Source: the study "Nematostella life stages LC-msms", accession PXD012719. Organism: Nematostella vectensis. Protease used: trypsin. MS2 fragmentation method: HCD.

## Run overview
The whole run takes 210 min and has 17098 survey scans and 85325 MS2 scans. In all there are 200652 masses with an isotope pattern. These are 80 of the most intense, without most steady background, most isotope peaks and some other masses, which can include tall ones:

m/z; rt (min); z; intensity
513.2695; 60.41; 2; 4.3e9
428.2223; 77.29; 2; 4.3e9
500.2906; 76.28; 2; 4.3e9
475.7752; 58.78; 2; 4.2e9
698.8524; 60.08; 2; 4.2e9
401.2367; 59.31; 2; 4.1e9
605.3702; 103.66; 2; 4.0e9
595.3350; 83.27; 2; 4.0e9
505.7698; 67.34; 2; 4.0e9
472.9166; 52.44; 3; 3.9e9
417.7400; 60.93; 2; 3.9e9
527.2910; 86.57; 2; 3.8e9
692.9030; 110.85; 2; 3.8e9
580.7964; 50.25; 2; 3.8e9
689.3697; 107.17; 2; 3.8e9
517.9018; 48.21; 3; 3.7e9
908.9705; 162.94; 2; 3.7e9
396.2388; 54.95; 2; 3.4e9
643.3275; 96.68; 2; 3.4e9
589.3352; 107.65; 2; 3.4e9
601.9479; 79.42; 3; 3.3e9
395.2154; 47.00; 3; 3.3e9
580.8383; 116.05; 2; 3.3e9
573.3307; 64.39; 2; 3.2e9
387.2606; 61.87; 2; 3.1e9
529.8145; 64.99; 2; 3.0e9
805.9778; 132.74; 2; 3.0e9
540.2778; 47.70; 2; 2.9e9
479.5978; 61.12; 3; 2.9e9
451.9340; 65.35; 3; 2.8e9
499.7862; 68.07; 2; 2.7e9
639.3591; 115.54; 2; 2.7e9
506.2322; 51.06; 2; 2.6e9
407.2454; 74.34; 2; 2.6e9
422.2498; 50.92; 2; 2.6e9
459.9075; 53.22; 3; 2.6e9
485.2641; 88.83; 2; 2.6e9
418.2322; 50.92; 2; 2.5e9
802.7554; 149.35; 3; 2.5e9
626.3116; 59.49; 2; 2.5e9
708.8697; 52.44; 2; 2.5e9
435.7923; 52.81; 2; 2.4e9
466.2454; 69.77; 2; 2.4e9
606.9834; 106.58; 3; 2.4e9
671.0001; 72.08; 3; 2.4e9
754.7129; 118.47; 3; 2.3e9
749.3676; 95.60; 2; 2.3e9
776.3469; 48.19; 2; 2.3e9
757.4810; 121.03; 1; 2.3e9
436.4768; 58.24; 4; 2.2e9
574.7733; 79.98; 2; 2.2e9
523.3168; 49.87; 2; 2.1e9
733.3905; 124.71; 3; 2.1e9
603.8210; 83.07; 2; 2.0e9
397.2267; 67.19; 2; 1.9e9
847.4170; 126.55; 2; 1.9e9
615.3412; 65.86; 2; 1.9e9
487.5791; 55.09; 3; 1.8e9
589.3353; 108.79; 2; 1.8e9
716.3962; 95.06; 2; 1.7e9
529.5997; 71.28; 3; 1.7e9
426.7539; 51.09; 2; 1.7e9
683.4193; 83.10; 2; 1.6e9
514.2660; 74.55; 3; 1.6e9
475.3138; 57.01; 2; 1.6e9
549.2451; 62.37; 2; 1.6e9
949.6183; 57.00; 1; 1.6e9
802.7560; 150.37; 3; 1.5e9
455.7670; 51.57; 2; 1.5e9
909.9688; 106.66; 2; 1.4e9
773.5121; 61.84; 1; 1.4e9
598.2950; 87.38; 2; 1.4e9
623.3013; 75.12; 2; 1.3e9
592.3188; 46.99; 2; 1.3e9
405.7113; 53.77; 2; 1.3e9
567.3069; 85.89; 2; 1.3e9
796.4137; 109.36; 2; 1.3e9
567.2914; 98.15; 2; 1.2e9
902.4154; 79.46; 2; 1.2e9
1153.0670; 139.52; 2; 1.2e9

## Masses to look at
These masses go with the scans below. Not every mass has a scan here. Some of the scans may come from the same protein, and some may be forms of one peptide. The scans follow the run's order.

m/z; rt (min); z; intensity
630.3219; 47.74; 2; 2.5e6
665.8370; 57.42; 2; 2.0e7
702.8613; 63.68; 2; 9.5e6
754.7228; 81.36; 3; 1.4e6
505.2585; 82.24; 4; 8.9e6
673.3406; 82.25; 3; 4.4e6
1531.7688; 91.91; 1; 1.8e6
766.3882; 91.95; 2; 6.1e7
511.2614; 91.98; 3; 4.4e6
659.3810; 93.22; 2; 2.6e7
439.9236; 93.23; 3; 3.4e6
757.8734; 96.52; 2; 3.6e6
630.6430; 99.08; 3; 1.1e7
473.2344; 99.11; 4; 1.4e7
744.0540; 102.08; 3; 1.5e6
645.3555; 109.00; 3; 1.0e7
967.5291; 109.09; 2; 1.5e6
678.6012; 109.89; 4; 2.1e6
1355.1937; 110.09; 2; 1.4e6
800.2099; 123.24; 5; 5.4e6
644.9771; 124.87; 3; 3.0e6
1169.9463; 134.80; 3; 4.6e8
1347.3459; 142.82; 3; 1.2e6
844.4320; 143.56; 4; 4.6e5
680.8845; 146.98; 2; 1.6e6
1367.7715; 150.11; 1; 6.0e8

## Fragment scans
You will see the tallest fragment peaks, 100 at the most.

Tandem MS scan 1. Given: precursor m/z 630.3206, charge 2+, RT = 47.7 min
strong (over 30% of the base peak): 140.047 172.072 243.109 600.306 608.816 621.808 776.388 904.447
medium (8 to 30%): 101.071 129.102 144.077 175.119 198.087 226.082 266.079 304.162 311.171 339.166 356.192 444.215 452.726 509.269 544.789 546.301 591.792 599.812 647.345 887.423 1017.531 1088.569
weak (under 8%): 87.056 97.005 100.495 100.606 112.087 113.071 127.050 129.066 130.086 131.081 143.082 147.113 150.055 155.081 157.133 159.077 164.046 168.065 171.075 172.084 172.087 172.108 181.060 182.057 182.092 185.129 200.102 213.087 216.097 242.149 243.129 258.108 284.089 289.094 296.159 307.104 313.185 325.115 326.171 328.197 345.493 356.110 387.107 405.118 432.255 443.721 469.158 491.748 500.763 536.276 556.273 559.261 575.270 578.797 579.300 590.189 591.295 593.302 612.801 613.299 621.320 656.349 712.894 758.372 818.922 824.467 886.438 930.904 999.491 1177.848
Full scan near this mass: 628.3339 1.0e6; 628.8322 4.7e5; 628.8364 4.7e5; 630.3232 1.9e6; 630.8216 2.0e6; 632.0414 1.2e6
Annotation:
m/z 175.119: y1 +R
m/z 304.162: y2 +E
m/z 432.255: y3 +K
m/z 546.301: y4 +N
m/z 647.345: y5 +T
m/z 776.388: y6 +E
m/z 904.447: y7 +Q
m/z 452.726: y7(2+)
m/z 1017.531: y8 +L
m/z 509.269: y8(2+)
m/z 1088.569: y9 +A
m/z 544.789: y9(2+)
m/z 172.072: b1 +(carb)-Q
m/z 243.109: b2 +A
m/z 356.192: b3 +L
m/z 613.299: b5 +QE
m/z 758.372: y6-H2O
m/z 886.438: y7-H2O
m/z 887.423: y7-NH3
m/z 443.721: y7-H2O(2+)
m/z 444.215: y7-NH3(2+)
m/z 536.276: y9-NH3(2+)
m/z 226.082: b2-NH3
m/z 339.166: b3-NH3
m/z 144.077: a1
m/z 328.197: a3
m/z 621.320: parent-H2O(2+)
m/z 621.808: parent-NH3(2+)
m/z 157.133: internal AL-CO
m/z 185.129: internal AL
m/z 198.087: internal TN-H2O
m/z 216.097: internal TN
m/z 242.149: internal LQ
m/z 258.108: internal QE
m/z 313.185: internal ALQ
m/z 87.056: immonium N
m/z 101.071: immonium Q
m/z 112.087: immonium R-NH3
ID: (carb)-QALQETNKER (prob. 0.90)
From: Uncharacterized protein (NEMVEDRAFT_v1g246312, A7SN52)

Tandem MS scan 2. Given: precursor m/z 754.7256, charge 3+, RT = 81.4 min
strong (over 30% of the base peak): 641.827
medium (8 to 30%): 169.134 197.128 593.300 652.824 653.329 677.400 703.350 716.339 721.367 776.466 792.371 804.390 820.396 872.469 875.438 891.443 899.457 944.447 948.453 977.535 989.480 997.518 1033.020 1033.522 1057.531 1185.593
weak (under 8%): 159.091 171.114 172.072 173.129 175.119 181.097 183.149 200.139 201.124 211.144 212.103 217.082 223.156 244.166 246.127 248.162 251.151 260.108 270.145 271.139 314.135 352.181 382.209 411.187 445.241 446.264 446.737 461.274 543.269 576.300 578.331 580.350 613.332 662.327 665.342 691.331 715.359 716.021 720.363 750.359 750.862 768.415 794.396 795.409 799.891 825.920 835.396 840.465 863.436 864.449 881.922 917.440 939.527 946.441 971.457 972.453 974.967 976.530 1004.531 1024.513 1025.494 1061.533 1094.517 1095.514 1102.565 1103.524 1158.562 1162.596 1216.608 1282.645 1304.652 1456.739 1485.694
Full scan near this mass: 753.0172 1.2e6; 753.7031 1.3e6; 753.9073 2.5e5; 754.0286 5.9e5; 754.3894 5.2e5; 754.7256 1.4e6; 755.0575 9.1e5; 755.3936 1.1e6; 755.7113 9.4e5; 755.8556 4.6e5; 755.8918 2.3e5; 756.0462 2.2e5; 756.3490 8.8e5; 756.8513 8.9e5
Annotation:
m/z 461.274: y4
m/z 576.300: y5 +D
m/z 691.331: y6 +D
m/z 792.371: y7 +T
m/z 891.443: y8 +V
m/z 1004.531: y9 +I
m/z 1162.596: y11 +GT
m/z 1485.694: y13 +YC(cam)
m/z 1033.020: y19(2+)
m/z 721.367: y20(3+) +P
m/z 197.128: b2 +VP
m/z 578.331: b6
m/z 677.400: b7 +V
m/z 776.466: b8 +V
m/z 939.527: b9 +Y
m/z 1024.513: y19-NH3(2+)
m/z 169.134: a2
m/z 1033.522: y19(2+) 13C
ID: VPPNGLVVYC(cam)GTIVTDDGKEK picked at isotope +1 (prob. 0.99)
From: Eukaryotic peptide chain release factor subunit 1 (NEMVEDRAFT_v1g185421, A7S428)

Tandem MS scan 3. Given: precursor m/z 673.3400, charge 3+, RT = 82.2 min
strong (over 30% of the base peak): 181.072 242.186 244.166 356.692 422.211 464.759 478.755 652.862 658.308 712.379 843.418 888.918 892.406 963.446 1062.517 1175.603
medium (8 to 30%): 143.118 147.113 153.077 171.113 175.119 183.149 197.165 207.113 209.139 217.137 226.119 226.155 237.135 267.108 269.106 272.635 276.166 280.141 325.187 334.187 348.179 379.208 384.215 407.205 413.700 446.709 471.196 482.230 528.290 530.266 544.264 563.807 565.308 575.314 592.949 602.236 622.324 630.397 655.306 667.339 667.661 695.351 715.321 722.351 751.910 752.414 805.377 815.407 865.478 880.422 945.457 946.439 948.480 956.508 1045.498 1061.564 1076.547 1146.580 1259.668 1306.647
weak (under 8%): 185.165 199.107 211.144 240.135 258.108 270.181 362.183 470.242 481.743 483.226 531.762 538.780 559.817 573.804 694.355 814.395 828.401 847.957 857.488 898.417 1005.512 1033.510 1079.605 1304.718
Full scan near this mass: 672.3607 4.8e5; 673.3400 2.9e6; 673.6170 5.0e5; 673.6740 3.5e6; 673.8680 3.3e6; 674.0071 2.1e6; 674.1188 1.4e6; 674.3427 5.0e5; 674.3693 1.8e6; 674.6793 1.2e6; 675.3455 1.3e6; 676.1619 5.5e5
Annotation:
m/z 175.119: y1 +R
m/z 276.166: y2 +T
m/z 407.205: y3 +M
m/z 544.264: y4 +H
m/z 272.635: y4(2+)
m/z 658.308: y5 +N
m/z 805.377: y6 +F
m/z 892.406: y7 +S
m/z 446.709: y7(2+)
m/z 963.446: y8 +A
m/z 482.230: y8(2+)
m/z 1062.517: y9 +V
m/z 531.762: y9(2+)
m/z 1175.603: y10 +I
m/z 1306.647: y11 +M
m/z 722.351: y12(2+) +H
m/z 888.918: y15(2+) +GFE
m/z 592.949: y15(3+)
m/z 945.457: y16(2+) +I
m/z 242.186: b2 +KI
m/z 575.314: b5 +GFE
m/z 712.379: b6 +H
m/z 356.692: b6(2+)
m/z 843.418: b7 +M
m/z 422.211: b7(2+)
m/z 956.508: b8 +I
m/z 478.755: b8(2+)
m/z 528.290: b9(2+) +V
m/z 563.807: b10(2+) +A
m/z 1045.498: y9-NH3
m/z 695.351: b6-NH3
m/z 348.179: b6-NH3(2+)
m/z 413.700: b7-NH3(2+)
m/z 470.242: b8-NH3(2+)
m/z 667.339: parent-H2O(3+)
m/z 667.661: parent-NH3(3+)
m/z 143.118: internal IG-CO
m/z 171.113: internal IG
m/z 267.108: internal EH
m/z 269.106: internal HM
m/z 471.196: internal GFEH
ID: KIGFEHMIVASFNHMTR (prob. 0.99)
From: Uncharacterized protein (NEMVEDRAFT_v1g246312, A7SN52)

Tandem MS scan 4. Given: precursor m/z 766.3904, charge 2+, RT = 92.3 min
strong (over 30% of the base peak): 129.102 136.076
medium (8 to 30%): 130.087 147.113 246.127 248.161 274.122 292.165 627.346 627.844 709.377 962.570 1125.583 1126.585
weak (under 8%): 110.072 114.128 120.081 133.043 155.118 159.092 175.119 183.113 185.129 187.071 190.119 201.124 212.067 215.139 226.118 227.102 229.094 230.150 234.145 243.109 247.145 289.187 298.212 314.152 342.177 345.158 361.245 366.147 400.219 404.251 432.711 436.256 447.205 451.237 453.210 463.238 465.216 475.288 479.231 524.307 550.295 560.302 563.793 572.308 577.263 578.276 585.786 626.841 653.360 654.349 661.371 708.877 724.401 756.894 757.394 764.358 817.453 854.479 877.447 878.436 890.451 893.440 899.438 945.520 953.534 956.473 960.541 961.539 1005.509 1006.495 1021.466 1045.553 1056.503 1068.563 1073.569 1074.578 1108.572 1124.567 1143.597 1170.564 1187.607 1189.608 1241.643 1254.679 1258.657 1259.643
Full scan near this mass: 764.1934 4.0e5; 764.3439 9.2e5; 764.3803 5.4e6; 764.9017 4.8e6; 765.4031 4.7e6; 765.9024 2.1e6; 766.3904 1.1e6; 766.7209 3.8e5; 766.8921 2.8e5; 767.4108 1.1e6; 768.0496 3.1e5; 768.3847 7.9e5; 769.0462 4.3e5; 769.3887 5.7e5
Annotation:
m/z 147.113: y1 +K
m/z 234.145: y2 +S
m/z 404.251: y4 +GL
m/z 475.288: y5 +A
m/z 661.371: y6 +W
m/z 945.520: y9 +NGI
m/z 1073.569: y11 +GA
m/z 1187.607: y12 +N
m/z 1258.657: y13 +A
m/z 274.122: b2 +C(cam)L
m/z 345.158: b3 +A
m/z 129.102: y1-H2O
m/z 130.087: y1-NH3
m/z 133.043: a1
m/z 246.127: a2
m/z 159.092: immonium W
ID: C(cam)LANGANGIWAGLSK (prob. 0.99)
From: Uncharacterized protein (NEMVEDRAFT_v1g246312, A7SN52)

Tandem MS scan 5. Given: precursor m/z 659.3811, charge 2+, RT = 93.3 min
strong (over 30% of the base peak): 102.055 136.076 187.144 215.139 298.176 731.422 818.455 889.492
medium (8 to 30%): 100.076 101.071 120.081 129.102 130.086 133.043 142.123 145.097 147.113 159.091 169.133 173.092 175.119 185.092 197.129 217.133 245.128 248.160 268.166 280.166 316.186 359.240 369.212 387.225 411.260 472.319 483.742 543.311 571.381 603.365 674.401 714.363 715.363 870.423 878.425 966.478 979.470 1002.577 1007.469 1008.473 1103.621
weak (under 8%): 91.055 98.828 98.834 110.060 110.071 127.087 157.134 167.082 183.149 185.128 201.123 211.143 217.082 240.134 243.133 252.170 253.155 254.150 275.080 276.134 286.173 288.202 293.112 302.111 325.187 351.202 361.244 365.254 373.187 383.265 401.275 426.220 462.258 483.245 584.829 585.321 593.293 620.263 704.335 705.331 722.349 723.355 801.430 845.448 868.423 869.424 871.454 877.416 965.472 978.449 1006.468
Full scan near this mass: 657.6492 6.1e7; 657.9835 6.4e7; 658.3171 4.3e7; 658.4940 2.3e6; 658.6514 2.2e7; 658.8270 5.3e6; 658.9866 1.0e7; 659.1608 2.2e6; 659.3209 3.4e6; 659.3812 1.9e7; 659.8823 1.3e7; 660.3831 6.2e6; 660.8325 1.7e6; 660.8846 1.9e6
Annotation:
m/z 175.119: y1 +R
m/z 288.202: y2 +L
m/z 359.240: y3 +A
m/z 472.319: y4 +I
m/z 603.365: y5 +M
m/z 674.401: y6 +A
m/z 731.422: y7 +G
m/z 818.455: y8 +S
m/z 889.492: y9 +A
m/z 1002.577: y10 +L
m/z 1103.621: y11 +T
m/z 215.139: b2 +IT
m/z 316.186: b3 +T
m/z 801.430: y8-NH3
m/z 543.311: y11-H2O(2+)
m/z 197.129: b2-H2O
m/z 298.176: b3-H2O
m/z 411.260: b4-H2O
m/z 187.144: a2
m/z 157.134: internal LA-CO
m/z 185.128: internal LA
m/z 387.225: internal TTLA
ID: ITTLASGAMIALR (prob. 0.99)
From: a variant or close relative of Uncharacterized protein (NEMVEDRAFT_v1g246312, A7SN52)

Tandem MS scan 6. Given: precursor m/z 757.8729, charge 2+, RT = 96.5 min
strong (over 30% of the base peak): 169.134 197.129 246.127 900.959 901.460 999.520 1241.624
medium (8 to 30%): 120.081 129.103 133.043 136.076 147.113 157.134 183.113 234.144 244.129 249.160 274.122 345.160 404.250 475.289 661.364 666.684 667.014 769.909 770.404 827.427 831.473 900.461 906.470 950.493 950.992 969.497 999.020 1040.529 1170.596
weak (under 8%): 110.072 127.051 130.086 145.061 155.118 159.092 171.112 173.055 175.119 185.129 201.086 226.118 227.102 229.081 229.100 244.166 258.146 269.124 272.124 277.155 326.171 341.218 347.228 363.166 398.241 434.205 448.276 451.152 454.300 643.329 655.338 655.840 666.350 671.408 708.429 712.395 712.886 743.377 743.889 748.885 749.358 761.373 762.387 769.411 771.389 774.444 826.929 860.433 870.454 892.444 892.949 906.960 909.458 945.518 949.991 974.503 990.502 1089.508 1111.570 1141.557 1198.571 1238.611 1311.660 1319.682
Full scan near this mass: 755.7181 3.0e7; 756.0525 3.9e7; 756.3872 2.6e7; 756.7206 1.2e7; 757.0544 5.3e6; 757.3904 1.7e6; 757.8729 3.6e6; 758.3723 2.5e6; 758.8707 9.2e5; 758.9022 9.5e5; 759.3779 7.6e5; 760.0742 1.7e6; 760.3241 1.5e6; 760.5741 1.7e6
Annotation:
m/z 147.113: y1 +K
m/z 234.144: y2 +S
m/z 347.228: y3 +L
m/z 404.250: y4 +G
m/z 475.289: y5 +A
m/z 661.364: y6 +W
m/z 774.444: y7 +I
m/z 831.473: y8 +G
m/z 999.520: y10 +AN(-nh3)
m/z 1170.596: y12 +NG
m/z 1241.624: y13 +A
m/z 274.122: b2 +C(cam)L
m/z 345.160: b3 +A
m/z 129.103: y1-H2O
m/z 130.086: y1-NH3
m/z 133.043: a1
m/z 246.127: a2
m/z 749.358: parent-NH3(2+)
m/z 258.146: internal GLS
m/z 159.092: immonium W
ID: C(cam)LANGAN(-nh3)GIWAGLSK (prob. 0.45) or C(cam)LAN(-nh3)GANGIWAGLSK (prob. 0.20)
Localization is not certain.
From: Uncharacterized protein (NEMVEDRAFT_v1g246312, A7SN52), if the peptide is right

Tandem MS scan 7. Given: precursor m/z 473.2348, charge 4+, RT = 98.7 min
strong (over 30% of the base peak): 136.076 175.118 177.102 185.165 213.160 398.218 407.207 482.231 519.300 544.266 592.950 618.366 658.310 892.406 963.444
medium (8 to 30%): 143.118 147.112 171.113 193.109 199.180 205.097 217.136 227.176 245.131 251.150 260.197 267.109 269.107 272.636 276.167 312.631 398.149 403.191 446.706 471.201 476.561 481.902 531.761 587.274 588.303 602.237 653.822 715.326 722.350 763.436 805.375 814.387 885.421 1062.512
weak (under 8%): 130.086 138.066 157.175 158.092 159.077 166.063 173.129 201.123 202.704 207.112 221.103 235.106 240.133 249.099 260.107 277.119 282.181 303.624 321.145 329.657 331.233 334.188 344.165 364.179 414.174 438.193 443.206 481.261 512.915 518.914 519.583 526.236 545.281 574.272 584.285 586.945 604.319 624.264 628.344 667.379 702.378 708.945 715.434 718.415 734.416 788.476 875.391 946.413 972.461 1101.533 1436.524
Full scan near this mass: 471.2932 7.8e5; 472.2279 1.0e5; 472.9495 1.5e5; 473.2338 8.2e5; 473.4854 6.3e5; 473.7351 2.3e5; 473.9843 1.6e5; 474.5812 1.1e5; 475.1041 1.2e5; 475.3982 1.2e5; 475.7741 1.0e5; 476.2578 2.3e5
Relative to scan 3, this peptide measures about 128.09 Da lighter. The peaks in common include that scan's y7, y7(2+), y8, y8(2+), y9, y9(2+), y12(2+) and y15(3+). Shifted by that mass: that scan's b6 to 584.285 (b5 here), b7 to 715.326 (b6 here).
Annotation:
m/z 175.118: y1 +R
m/z 276.167: y2 +T
m/z 407.207: y3 +M
m/z 544.266: y4 +H
m/z 272.636: y4(2+)
m/z 658.310: y5 +N
m/z 329.657: y5(2+)
m/z 805.375: y6 +F
m/z 403.191: y6(2+)
m/z 892.406: y7 +S
m/z 446.706: y7(2+)
m/z 963.444: y8 +A
m/z 482.231: y8(2+)
m/z 1062.512: y9 +V
m/z 531.761: y9(2+)
m/z 588.303: y10(2+) +I
m/z 653.822: y11(2+) +M
m/z 722.350: y12(2+) +H
m/z 481.902: y12(3+)
m/z 592.950: y15(3+) +GFE
m/z 171.113: b2 +IG
m/z 584.285: b5 +FEH
m/z 715.326: b6 +M
m/z 158.092: y1-NH3
m/z 321.145: y5-NH3(2+)
m/z 875.391: y7-NH3
m/z 438.193: y7-NH3(2+)
m/z 946.413: y8-NH3
m/z 143.118: a2
m/z 159.077: internal AS
m/z 177.102: internal GF-CO
m/z 185.165: internal IV-CO
m/z 205.097: internal GF
m/z 207.112: internal SF-CO
m/z 213.160: internal IV
m/z 217.136: internal MI-CO
m/z 235.106: internal SF
m/z 245.131: internal MI
m/z 249.099: internal EH-H2O
m/z 267.109: internal EH
m/z 269.107: internal HM
m/z 277.119: internal FE
m/z 398.149: internal EHM
m/z 414.174: internal FEH
m/z 471.201: internal GFEH
m/z 481.261: internal HMIV
ID: IGFEHMIVASFNHMTR (prob. 0.99)
From: Uncharacterized protein (NEMVEDRAFT_v1g246312, A7SN52)

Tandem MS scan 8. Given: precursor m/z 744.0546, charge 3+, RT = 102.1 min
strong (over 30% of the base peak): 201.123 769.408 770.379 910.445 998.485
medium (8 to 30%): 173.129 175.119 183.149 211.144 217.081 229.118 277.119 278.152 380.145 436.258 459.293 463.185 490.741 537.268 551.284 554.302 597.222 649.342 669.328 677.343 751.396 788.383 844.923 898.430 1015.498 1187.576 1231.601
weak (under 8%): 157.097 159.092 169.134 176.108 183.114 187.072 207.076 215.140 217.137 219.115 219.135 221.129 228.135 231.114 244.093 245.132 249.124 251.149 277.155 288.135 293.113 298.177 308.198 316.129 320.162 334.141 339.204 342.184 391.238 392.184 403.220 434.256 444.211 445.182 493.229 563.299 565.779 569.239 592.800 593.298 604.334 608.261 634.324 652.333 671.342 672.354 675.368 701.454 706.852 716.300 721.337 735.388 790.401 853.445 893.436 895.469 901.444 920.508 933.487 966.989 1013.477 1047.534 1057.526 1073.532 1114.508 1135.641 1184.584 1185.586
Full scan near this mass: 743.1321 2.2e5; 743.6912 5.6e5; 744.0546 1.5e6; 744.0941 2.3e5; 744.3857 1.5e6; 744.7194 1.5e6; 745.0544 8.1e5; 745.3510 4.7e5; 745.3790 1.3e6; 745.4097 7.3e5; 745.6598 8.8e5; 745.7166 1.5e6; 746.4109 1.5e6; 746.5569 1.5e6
Annotation:
m/z 434.256: y3 +MRK
m/z 563.299: y4 +E
m/z 403.220: y6(2+) +LE
m/z 1047.534: y8 +NQ
m/z 1184.584: y9 +H
m/z 592.800: y9(2+)
m/z 706.852: y11(2+) +DL
m/z 788.383: y12(2+) +Y
m/z 844.923: y13(2+) +L
m/z 910.445: y14(2+) +M
m/z 966.989: y15(2+) +I
m/z 677.343: y16(3+) +P
m/z 201.123: b2 +IS
m/z 298.177: b3 +P
m/z 933.487: b8
m/z 649.342: b11(2+) +LHN
m/z 901.444: y14-H2O(2+)
m/z 183.114: b2-H2O
m/z 173.129: a2
m/z 342.184: internal PIM
m/z 392.184: internal LYD
m/z 1185.586: y9 13C
ID: ISPIMLYDLHNQLEEMRK (prob. 0.90)
From: Uncharacterized protein (NEMVEDRAFT_v1g127067, A7SQ39)

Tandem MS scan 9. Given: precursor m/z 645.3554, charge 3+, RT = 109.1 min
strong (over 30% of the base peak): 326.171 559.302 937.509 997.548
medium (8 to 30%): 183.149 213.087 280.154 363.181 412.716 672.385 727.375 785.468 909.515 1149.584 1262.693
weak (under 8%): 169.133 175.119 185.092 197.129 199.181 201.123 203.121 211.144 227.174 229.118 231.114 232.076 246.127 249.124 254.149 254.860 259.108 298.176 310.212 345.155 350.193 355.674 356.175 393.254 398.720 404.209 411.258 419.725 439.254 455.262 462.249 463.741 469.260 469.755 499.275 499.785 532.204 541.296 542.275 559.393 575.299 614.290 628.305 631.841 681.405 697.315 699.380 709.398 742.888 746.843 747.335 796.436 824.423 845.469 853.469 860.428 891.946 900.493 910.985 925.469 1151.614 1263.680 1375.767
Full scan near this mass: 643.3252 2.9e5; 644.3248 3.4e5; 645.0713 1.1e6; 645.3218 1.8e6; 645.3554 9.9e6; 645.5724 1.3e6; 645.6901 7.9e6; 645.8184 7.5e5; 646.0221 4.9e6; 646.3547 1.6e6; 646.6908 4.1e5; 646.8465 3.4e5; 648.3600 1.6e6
Annotation:
m/z 175.119: y1 +R
m/z 363.181: y3 +GM
m/z 462.249: y4 +V
m/z 559.302: y5 +P
m/z 280.154: y5(2+)
m/z 672.385: y6 +I
m/z 785.468: y7 +L
m/z 900.493: y8 +D
m/z 997.548: y9 +P
m/z 499.275: y9(2+)
m/z 853.469: y15(2+)
m/z 910.985: y16(2+) +D
m/z 229.118: b2 +ID
m/z 628.305: b5 +ENR
m/z 727.375: b6 +V
m/z 824.423: b7 +P
m/z 412.716: b7(2+)
m/z 937.509: b8 +I
m/z 469.260: b8(2+)
m/z 1149.584: b10 +PD
m/z 575.299: b10(2+)
m/z 631.841: b11(2+) +L
m/z 1375.767: b12 +I
m/z 542.275: y5-NH3
m/z 355.674: b6-NH3(2+)
m/z 404.209: b7-NH3(2+)
m/z 201.123: a2
m/z 699.380: a6
m/z 796.436: a7
m/z 909.515: a8
m/z 169.133: internal VP-CO
m/z 183.149: internal PI-CO
m/z 185.092: internal PD-CO
m/z 197.129: internal VP
m/z 199.181: internal LI-CO
m/z 211.144: internal PI
m/z 213.087: internal PD
m/z 227.174: internal LI
m/z 254.149: internal PVG
m/z 310.212: internal VPI
m/z 326.171: internal IPD
m/z 439.254: internal IPDL
ID: IDENRVPIPDLIPVGMR (prob. 0.99)
From: Uncharacterized protein (NEMVEDRAFT_v1g246312, A7SN52)

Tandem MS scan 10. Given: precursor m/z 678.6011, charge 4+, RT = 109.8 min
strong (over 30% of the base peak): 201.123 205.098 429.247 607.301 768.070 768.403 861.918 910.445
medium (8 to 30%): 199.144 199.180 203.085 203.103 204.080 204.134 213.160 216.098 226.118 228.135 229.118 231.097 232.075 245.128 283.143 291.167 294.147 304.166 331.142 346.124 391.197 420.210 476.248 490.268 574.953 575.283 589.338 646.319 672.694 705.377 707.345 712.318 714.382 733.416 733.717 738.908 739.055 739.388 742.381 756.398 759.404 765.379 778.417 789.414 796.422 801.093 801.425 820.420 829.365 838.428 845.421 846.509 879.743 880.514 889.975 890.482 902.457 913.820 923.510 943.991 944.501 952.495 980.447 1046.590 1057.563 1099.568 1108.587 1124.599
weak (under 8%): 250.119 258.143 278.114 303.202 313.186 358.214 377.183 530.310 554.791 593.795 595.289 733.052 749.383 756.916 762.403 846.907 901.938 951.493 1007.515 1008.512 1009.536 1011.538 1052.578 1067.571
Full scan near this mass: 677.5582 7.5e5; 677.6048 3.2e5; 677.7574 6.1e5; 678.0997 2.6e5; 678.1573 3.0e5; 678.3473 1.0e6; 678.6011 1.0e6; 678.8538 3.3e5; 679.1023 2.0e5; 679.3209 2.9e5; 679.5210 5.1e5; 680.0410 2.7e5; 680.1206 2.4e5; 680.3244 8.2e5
Annotation:
m/z 204.134: y2 +GK
m/z 291.167: y3 +S
m/z 420.210: y4 +E
m/z 712.318: y6 +YE
m/z 861.918: y15(2+)
m/z 574.953: y15(3+)
m/z 910.445: y16(2+) +P
m/z 607.301: y16(3+)
m/z 199.144: b2 +VV
m/z 313.186: b3 +N
m/z 476.248: b4 +Y
m/z 589.338: b5 +L
m/z 890.482: b8 +STL
m/z 901.938: y16-NH3(2+)
m/z 1008.512: y18-H2O(2+)
m/z 759.404: b7-H2O
m/z 1067.571: b10-NH3
m/z 346.124: internal EES
m/z 377.183: internal VNY
m/z 391.197: internal NYL
m/z 490.268: internal VNYL
m/z 575.283: y15(3+) 13C
ID: VVNYLSTLPPEDRPFGIVYEESGK picked at isotope +2 (prob. 0.90)
From: Uncharacterized protein (NEMVEDRAFT_v1g246312, A7SN52)

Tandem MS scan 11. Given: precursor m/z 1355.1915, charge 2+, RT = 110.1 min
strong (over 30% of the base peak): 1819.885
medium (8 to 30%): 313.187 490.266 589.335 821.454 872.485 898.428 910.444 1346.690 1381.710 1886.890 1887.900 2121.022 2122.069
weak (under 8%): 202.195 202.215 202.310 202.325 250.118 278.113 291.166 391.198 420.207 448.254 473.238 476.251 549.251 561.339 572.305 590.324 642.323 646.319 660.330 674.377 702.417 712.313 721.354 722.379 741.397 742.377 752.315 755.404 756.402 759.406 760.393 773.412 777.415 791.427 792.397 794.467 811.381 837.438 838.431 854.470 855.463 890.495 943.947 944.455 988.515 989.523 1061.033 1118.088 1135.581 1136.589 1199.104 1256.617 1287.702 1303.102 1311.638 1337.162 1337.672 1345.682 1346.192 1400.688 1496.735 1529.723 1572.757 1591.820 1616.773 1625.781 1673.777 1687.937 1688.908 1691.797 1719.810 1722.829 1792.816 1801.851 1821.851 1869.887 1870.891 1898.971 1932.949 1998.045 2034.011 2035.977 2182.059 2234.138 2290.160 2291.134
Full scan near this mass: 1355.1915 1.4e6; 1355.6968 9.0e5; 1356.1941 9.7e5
Annotation:
m/z 291.166: y3 +SGK
m/z 420.207: y4 +E
m/z 549.251: y5 +E
m/z 712.313: y6 +Y
m/z 811.381: y7 +V
m/z 1381.710: y12
m/z 1496.735: y13 +D
m/z 1625.781: y14 +E
m/z 1722.829: y15 +P
m/z 1819.885: y16 +P
m/z 910.444: y16(2+)
m/z 1932.949: y17 +L
m/z 2034.011: y18 +T
m/z 2121.022: y19 +S
m/z 1061.033: y19(2+)
m/z 2234.138: y20 +L
m/z 1199.104: y21(2+) +Y
m/z 313.187: b3 +VVN
m/z 476.251: b4 +Y
m/z 589.335: b5 +L
m/z 777.415: b7 +ST
m/z 890.495: b8 +L
m/z 791.427: b14(2+)
m/z 1998.045: b18
m/z 2290.160: b20 +YE
m/z 1801.851: y16-H2O
m/z 572.305: b5-NH3
m/z 759.406: b7-H2O
m/z 760.393: b7-NH3
m/z 872.485: b8-H2O
m/z 1311.638: b12-NH3
m/z 1136.589: b20-H2O(2+)
m/z 448.254: a4
m/z 561.339: a5
m/z 1346.192: parent-H2O(2+)
m/z 1346.690: parent-NH3(2+)
m/z 250.118: internal NY-CO
m/z 278.113: internal NY
m/z 391.198: internal NYL
m/z 490.266: internal VNYL
ID: VVNYLSTLPPEDRPFGIVYEESGK (prob. 0.99)
From: Uncharacterized protein (NEMVEDRAFT_v1g246312, A7SN52)

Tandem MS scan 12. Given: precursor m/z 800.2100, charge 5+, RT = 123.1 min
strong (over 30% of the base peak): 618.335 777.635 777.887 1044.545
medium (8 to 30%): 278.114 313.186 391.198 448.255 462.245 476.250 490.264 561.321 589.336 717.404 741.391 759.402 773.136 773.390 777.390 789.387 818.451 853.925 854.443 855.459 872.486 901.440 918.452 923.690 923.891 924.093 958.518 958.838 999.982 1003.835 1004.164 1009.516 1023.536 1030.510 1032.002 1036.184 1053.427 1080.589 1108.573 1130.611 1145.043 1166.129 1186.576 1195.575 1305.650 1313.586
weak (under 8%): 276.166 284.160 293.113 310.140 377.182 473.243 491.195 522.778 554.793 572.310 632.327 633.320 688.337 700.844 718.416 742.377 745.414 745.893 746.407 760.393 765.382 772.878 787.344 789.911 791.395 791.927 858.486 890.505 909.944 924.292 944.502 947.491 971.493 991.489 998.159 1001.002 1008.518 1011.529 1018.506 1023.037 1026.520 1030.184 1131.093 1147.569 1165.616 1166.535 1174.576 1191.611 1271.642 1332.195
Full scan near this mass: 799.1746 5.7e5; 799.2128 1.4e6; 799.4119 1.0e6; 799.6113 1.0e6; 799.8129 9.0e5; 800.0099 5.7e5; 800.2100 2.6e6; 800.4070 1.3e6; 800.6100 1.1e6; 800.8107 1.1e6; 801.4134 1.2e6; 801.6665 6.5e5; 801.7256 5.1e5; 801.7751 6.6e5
Annotation:
m/z 276.166: y2 +TR
m/z 462.245: y3 +W
m/z 561.321: y4 +V
m/z 618.335: y5 +G
m/z 717.404: y6 +V
m/z 818.451: y7 +T
m/z 947.491: y8 +E
m/z 1044.545: y9 +P
m/z 522.778: y9(2+)
m/z 1191.611: y10 +F
m/z 1305.650: y11 +N
m/z 745.893: y13(2+) +GK
m/z 853.925: y15(2+) +ES
m/z 918.452: y16(2+) +E
m/z 999.982: y17(2+) +Y
m/z 971.493: y25(3+)
m/z 1003.835: y26(3+) +P
m/z 1036.184: y27(3+) +P
m/z 313.186: b3 +VVN
m/z 476.250: b4 +Y
m/z 589.336: b5 +L
m/z 890.505: b8 +STL
m/z 1026.520: y9-H2O
m/z 1174.576: y10-NH3
m/z 909.944: y16-NH3(2+)
m/z 572.310: b5-NH3
m/z 759.402: b7-H2O
m/z 760.393: b7-NH3
m/z 872.486: b8-H2O
m/z 448.255: a4
m/z 377.182: internal VNY
m/z 391.198: internal NYL
m/z 490.264: internal VNYL
m/z 1004.164: y26(3+) 13C
ID: VVNYLSTLPPEDRPFGIVYEESGKNFPETVGVWTR picked at isotope +1 (prob. 0.99)
From: Uncharacterized protein (NEMVEDRAFT_v1g246312, A7SN52)

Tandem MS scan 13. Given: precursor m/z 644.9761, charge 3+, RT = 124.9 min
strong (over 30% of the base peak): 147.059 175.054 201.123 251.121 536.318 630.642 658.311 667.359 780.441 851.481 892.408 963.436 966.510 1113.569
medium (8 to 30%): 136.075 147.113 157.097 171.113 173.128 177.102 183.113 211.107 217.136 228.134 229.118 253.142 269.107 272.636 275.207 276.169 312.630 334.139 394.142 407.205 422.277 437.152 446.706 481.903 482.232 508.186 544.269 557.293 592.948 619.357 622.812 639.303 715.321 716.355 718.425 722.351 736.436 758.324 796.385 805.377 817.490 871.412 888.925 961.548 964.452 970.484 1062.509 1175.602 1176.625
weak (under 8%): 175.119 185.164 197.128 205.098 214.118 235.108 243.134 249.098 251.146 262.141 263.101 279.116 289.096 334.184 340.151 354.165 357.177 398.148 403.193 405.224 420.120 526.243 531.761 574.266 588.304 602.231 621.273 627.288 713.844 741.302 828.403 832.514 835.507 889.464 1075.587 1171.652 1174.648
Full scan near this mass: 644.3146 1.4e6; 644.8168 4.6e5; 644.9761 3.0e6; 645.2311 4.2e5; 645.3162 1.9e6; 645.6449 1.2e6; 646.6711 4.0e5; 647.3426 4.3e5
Compared with scan 7, this peptide measures about 43.00 Da heavier. The peaks in common include scan 7's y7(2+), y8, y8(2+), y9, y9(2+), y10(2+), y12(2+) and y15(3+). Moved by the same mass: that scan's b5 to 627.288, b6 to 758.324.
Annotation:
m/z 175.119: y1 +R
m/z 276.169: y2 +T
m/z 407.205: y3 +M
m/z 544.269: y4 +H
m/z 272.636: y4(2+)
m/z 658.311: y5 +N
m/z 805.377: y6 +F
m/z 403.193: y6(2+)
m/z 892.408: y7 +S
m/z 446.706: y7(2+)
m/z 963.436: y8 +A
m/z 482.232: y8(2+)
m/z 1062.509: y9 +V
m/z 531.761: y9(2+)
m/z 1175.602: y10 +I
m/z 588.304: y10(2+)
m/z 722.351: y12(2+) +HM
m/z 888.925: y15(2+) +GFE
m/z 592.948: y15(3+)
m/z 157.097: b1 +(carb)-I
m/z 214.118: b2 +G
m/z 627.288: b5 +FEH
m/z 758.324: b6 +M
m/z 871.412: b7 +I
m/z 970.484: b8 +V
m/z 713.844: y12-NH3(2+)
m/z 639.303: parent-NH3(3+)
m/z 334.139: internal GFE
m/z 398.148: internal EHM
ID: (carb)-IGFEHMIVASFNHMTR (prob. 0.85)
From: Uncharacterized protein (NEMVEDRAFT_v1g246312, A7SN52)

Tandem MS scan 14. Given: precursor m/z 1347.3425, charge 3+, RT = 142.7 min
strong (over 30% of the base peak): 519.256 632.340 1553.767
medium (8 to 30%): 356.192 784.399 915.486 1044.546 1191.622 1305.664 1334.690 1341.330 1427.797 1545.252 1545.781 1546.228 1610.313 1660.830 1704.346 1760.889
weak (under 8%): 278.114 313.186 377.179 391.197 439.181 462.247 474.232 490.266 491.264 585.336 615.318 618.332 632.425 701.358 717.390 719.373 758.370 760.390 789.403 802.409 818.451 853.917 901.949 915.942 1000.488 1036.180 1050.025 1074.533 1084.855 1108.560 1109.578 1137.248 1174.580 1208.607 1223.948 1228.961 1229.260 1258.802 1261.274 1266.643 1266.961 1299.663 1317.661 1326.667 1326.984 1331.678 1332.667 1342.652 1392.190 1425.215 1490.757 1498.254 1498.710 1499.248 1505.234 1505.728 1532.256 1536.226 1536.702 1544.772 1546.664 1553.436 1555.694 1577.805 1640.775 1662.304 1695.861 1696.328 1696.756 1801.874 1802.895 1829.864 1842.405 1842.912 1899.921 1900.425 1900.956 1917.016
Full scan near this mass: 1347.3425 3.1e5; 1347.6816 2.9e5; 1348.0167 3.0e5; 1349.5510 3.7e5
Annotation: nothing assigned
ID: not identified

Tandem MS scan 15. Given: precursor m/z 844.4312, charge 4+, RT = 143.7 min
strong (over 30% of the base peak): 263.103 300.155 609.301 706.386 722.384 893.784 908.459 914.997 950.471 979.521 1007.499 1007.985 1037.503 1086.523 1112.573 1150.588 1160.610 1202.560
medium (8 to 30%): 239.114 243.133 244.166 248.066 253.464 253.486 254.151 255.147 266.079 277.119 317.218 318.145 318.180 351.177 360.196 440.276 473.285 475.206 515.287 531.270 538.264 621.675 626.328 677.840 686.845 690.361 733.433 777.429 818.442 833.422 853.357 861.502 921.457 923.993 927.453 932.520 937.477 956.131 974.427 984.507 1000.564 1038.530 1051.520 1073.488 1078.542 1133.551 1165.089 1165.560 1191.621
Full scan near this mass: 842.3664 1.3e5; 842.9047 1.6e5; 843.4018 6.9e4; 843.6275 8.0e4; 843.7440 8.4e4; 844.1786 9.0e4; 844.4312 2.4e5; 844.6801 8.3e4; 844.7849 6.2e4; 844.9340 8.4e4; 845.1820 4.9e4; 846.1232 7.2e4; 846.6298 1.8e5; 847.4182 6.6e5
Annotation:
m/z 538.264: y4
m/z 609.301: y5 +A
m/z 722.384: y6 +L
m/z 908.459: y7 +W
m/z 1037.503: y8 +E
m/z 1150.588: y9 +L
m/z 239.114: b2 +TH
m/z 974.427: b9
m/z 1073.488: b10 +V
m/z 950.471: b17(2+)
m/z 1007.499: b18(2+) +N
m/z 1112.573: b20(2+) +PL
m/z 1133.551: y9-NH3
m/z 1191.621: y20-H2O(2+)
m/z 1160.610: b21-NH3(2+)
ID: THFIDSESGVELELVDKNPLLEWLANNYK picked at isotope +1 (prob. 0.90)
From: Eukaryotic peptide chain release factor subunit 1 (NEMVEDRAFT_v1g185421, A7S428)

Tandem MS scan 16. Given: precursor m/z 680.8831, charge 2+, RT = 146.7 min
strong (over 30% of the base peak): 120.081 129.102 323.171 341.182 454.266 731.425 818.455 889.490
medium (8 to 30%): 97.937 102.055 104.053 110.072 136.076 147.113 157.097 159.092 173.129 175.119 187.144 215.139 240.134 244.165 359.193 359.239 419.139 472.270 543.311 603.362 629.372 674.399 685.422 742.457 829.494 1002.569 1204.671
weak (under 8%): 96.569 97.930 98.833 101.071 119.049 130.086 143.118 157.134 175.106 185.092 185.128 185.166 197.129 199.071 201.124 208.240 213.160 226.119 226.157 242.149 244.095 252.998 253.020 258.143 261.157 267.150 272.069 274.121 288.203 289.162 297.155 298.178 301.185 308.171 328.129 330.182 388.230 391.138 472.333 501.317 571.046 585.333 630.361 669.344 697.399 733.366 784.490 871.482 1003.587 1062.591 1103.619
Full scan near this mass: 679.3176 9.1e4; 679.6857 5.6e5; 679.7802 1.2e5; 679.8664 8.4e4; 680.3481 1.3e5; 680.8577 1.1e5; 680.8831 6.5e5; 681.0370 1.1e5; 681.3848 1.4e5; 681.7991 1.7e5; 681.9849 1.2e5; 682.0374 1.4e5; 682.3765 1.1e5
Against scan 5, the neutral mass is about 43.00 Da heavier. Shared peaks include that scan's y3, y5, y6, y7, y8, y9, y10 and y11. Shifted by that mass: scan 5's b2 to 258.143, b3 to 359.193.
Annotation:
m/z 175.119: y1 +R
m/z 288.203: y2 +L
m/z 359.239: y3 +A
m/z 603.362: y5 +MI
m/z 674.399: y6 +A
m/z 731.425: y7 +G
m/z 818.455: y8 +S
m/z 889.490: y9 +A
m/z 1002.569: y10 +L
m/z 1103.619: y11 +T
m/z 1204.671: y12 +T
m/z 157.097: b1 +(carb)-I
m/z 258.143: b2 +T
m/z 359.193: b3 +T
m/z 472.270: b4 +L
m/z 543.311: b5 +A
m/z 871.482: y9-H2O
m/z 240.134: b2-H2O
m/z 341.182: b3-H2O
m/z 454.266: b4-H2O
m/z 669.344: b7-H2O
m/z 129.102: a1
m/z 157.134: internal LA-CO
m/z 185.128: internal LA
m/z 187.144: internal TL-CO
m/z 197.129: internal TL-H2O
m/z 215.139: internal TL
m/z 104.053: immonium M
ID: (carb)-ITTLASGAMIALR (prob. 0.90)
From: a variant or close relative of Uncharacterized protein (NEMVEDRAFT_v1g246312, A7SN52)

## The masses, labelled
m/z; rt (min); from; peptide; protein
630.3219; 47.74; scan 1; (carb)-QALQETNKER; Uncharacterized protein (A7SN52)
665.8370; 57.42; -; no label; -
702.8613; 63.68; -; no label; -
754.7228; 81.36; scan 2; VPPNGLVVYC(cam)GTIVTDDGKEK picked at isotope +1; Eukaryotic peptide chain release factor subunit 1 (A7S428)
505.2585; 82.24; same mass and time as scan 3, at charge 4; KIGFEHMIVASFNHMTR; Uncharacterized protein (A7SN52)
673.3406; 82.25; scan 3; KIGFEHMIVASFNHMTR; Uncharacterized protein (A7SN52)
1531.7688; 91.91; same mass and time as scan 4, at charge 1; C(cam)LANGANGIWAGLSK; Uncharacterized protein (A7SN52)
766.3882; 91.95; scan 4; C(cam)LANGANGIWAGLSK; Uncharacterized protein (A7SN52)
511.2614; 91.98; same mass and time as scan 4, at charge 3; C(cam)LANGANGIWAGLSK; Uncharacterized protein (A7SN52)
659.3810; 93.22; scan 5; ITTLASGAMIALR; a variant or close relative of Uncharacterized protein (A7SN52)
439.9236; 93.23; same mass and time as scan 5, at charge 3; ITTLASGAMIALR; a variant or close relative of Uncharacterized protein (A7SN52)
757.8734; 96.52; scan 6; C(cam)LANGAN(-nh3)GIWAGLSK (only a guess); Uncharacterized protein (A7SN52), if the peptide is right
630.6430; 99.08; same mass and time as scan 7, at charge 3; IGFEHMIVASFNHMTR; Uncharacterized protein (A7SN52)
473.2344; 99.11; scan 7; IGFEHMIVASFNHMTR; Uncharacterized protein (A7SN52)
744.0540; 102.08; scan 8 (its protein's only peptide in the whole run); ISPIMLYDLHNQLEEMRK; Uncharacterized protein (A7SQ39) (rests on one peptide)
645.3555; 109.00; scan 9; IDENRVPIPDLIPVGMR; Uncharacterized protein (A7SN52)
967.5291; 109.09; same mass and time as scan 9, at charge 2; IDENRVPIPDLIPVGMR; Uncharacterized protein (A7SN52)
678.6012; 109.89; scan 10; VVNYLSTLPPEDRPFGIVYEESGK picked at isotope +2; Uncharacterized protein (A7SN52)
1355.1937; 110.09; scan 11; VVNYLSTLPPEDRPFGIVYEESGK; Uncharacterized protein (A7SN52)
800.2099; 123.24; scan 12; VVNYLSTLPPEDRPFGIVYEESGKNFPETVGVWTR picked at isotope +1; Uncharacterized protein (A7SN52)
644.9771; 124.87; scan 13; (carb)-IGFEHMIVASFNHMTR; Uncharacterized protein (A7SN52)
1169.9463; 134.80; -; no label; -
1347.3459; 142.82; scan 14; no label; -
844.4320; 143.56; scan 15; THFIDSESGVELELVDKNPLLEWLANNYK picked at isotope +1; Eukaryotic peptide chain release factor subunit 1 (A7S428)
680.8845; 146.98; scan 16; (carb)-ITTLASGAMIALR; a variant or close relative of Uncharacterized protein (A7SN52)
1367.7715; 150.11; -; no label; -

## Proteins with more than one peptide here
- Scans 1, 3, 4, 5, 7, 9, 10, 11, 12, 13 and 16: 8 peptides of Uncharacterized protein (NEMVEDRAFT_v1g246312, A7SN52) or of its close relatives. Scan 6 may belong here too.
- Scans 2 and 15: 2 peptides of Eukaryotic peptide chain release factor subunit 1 (NEMVEDRAFT_v1g185421, A7S428). These scans cover residues 89-109 and 356-384 of its 438 residues.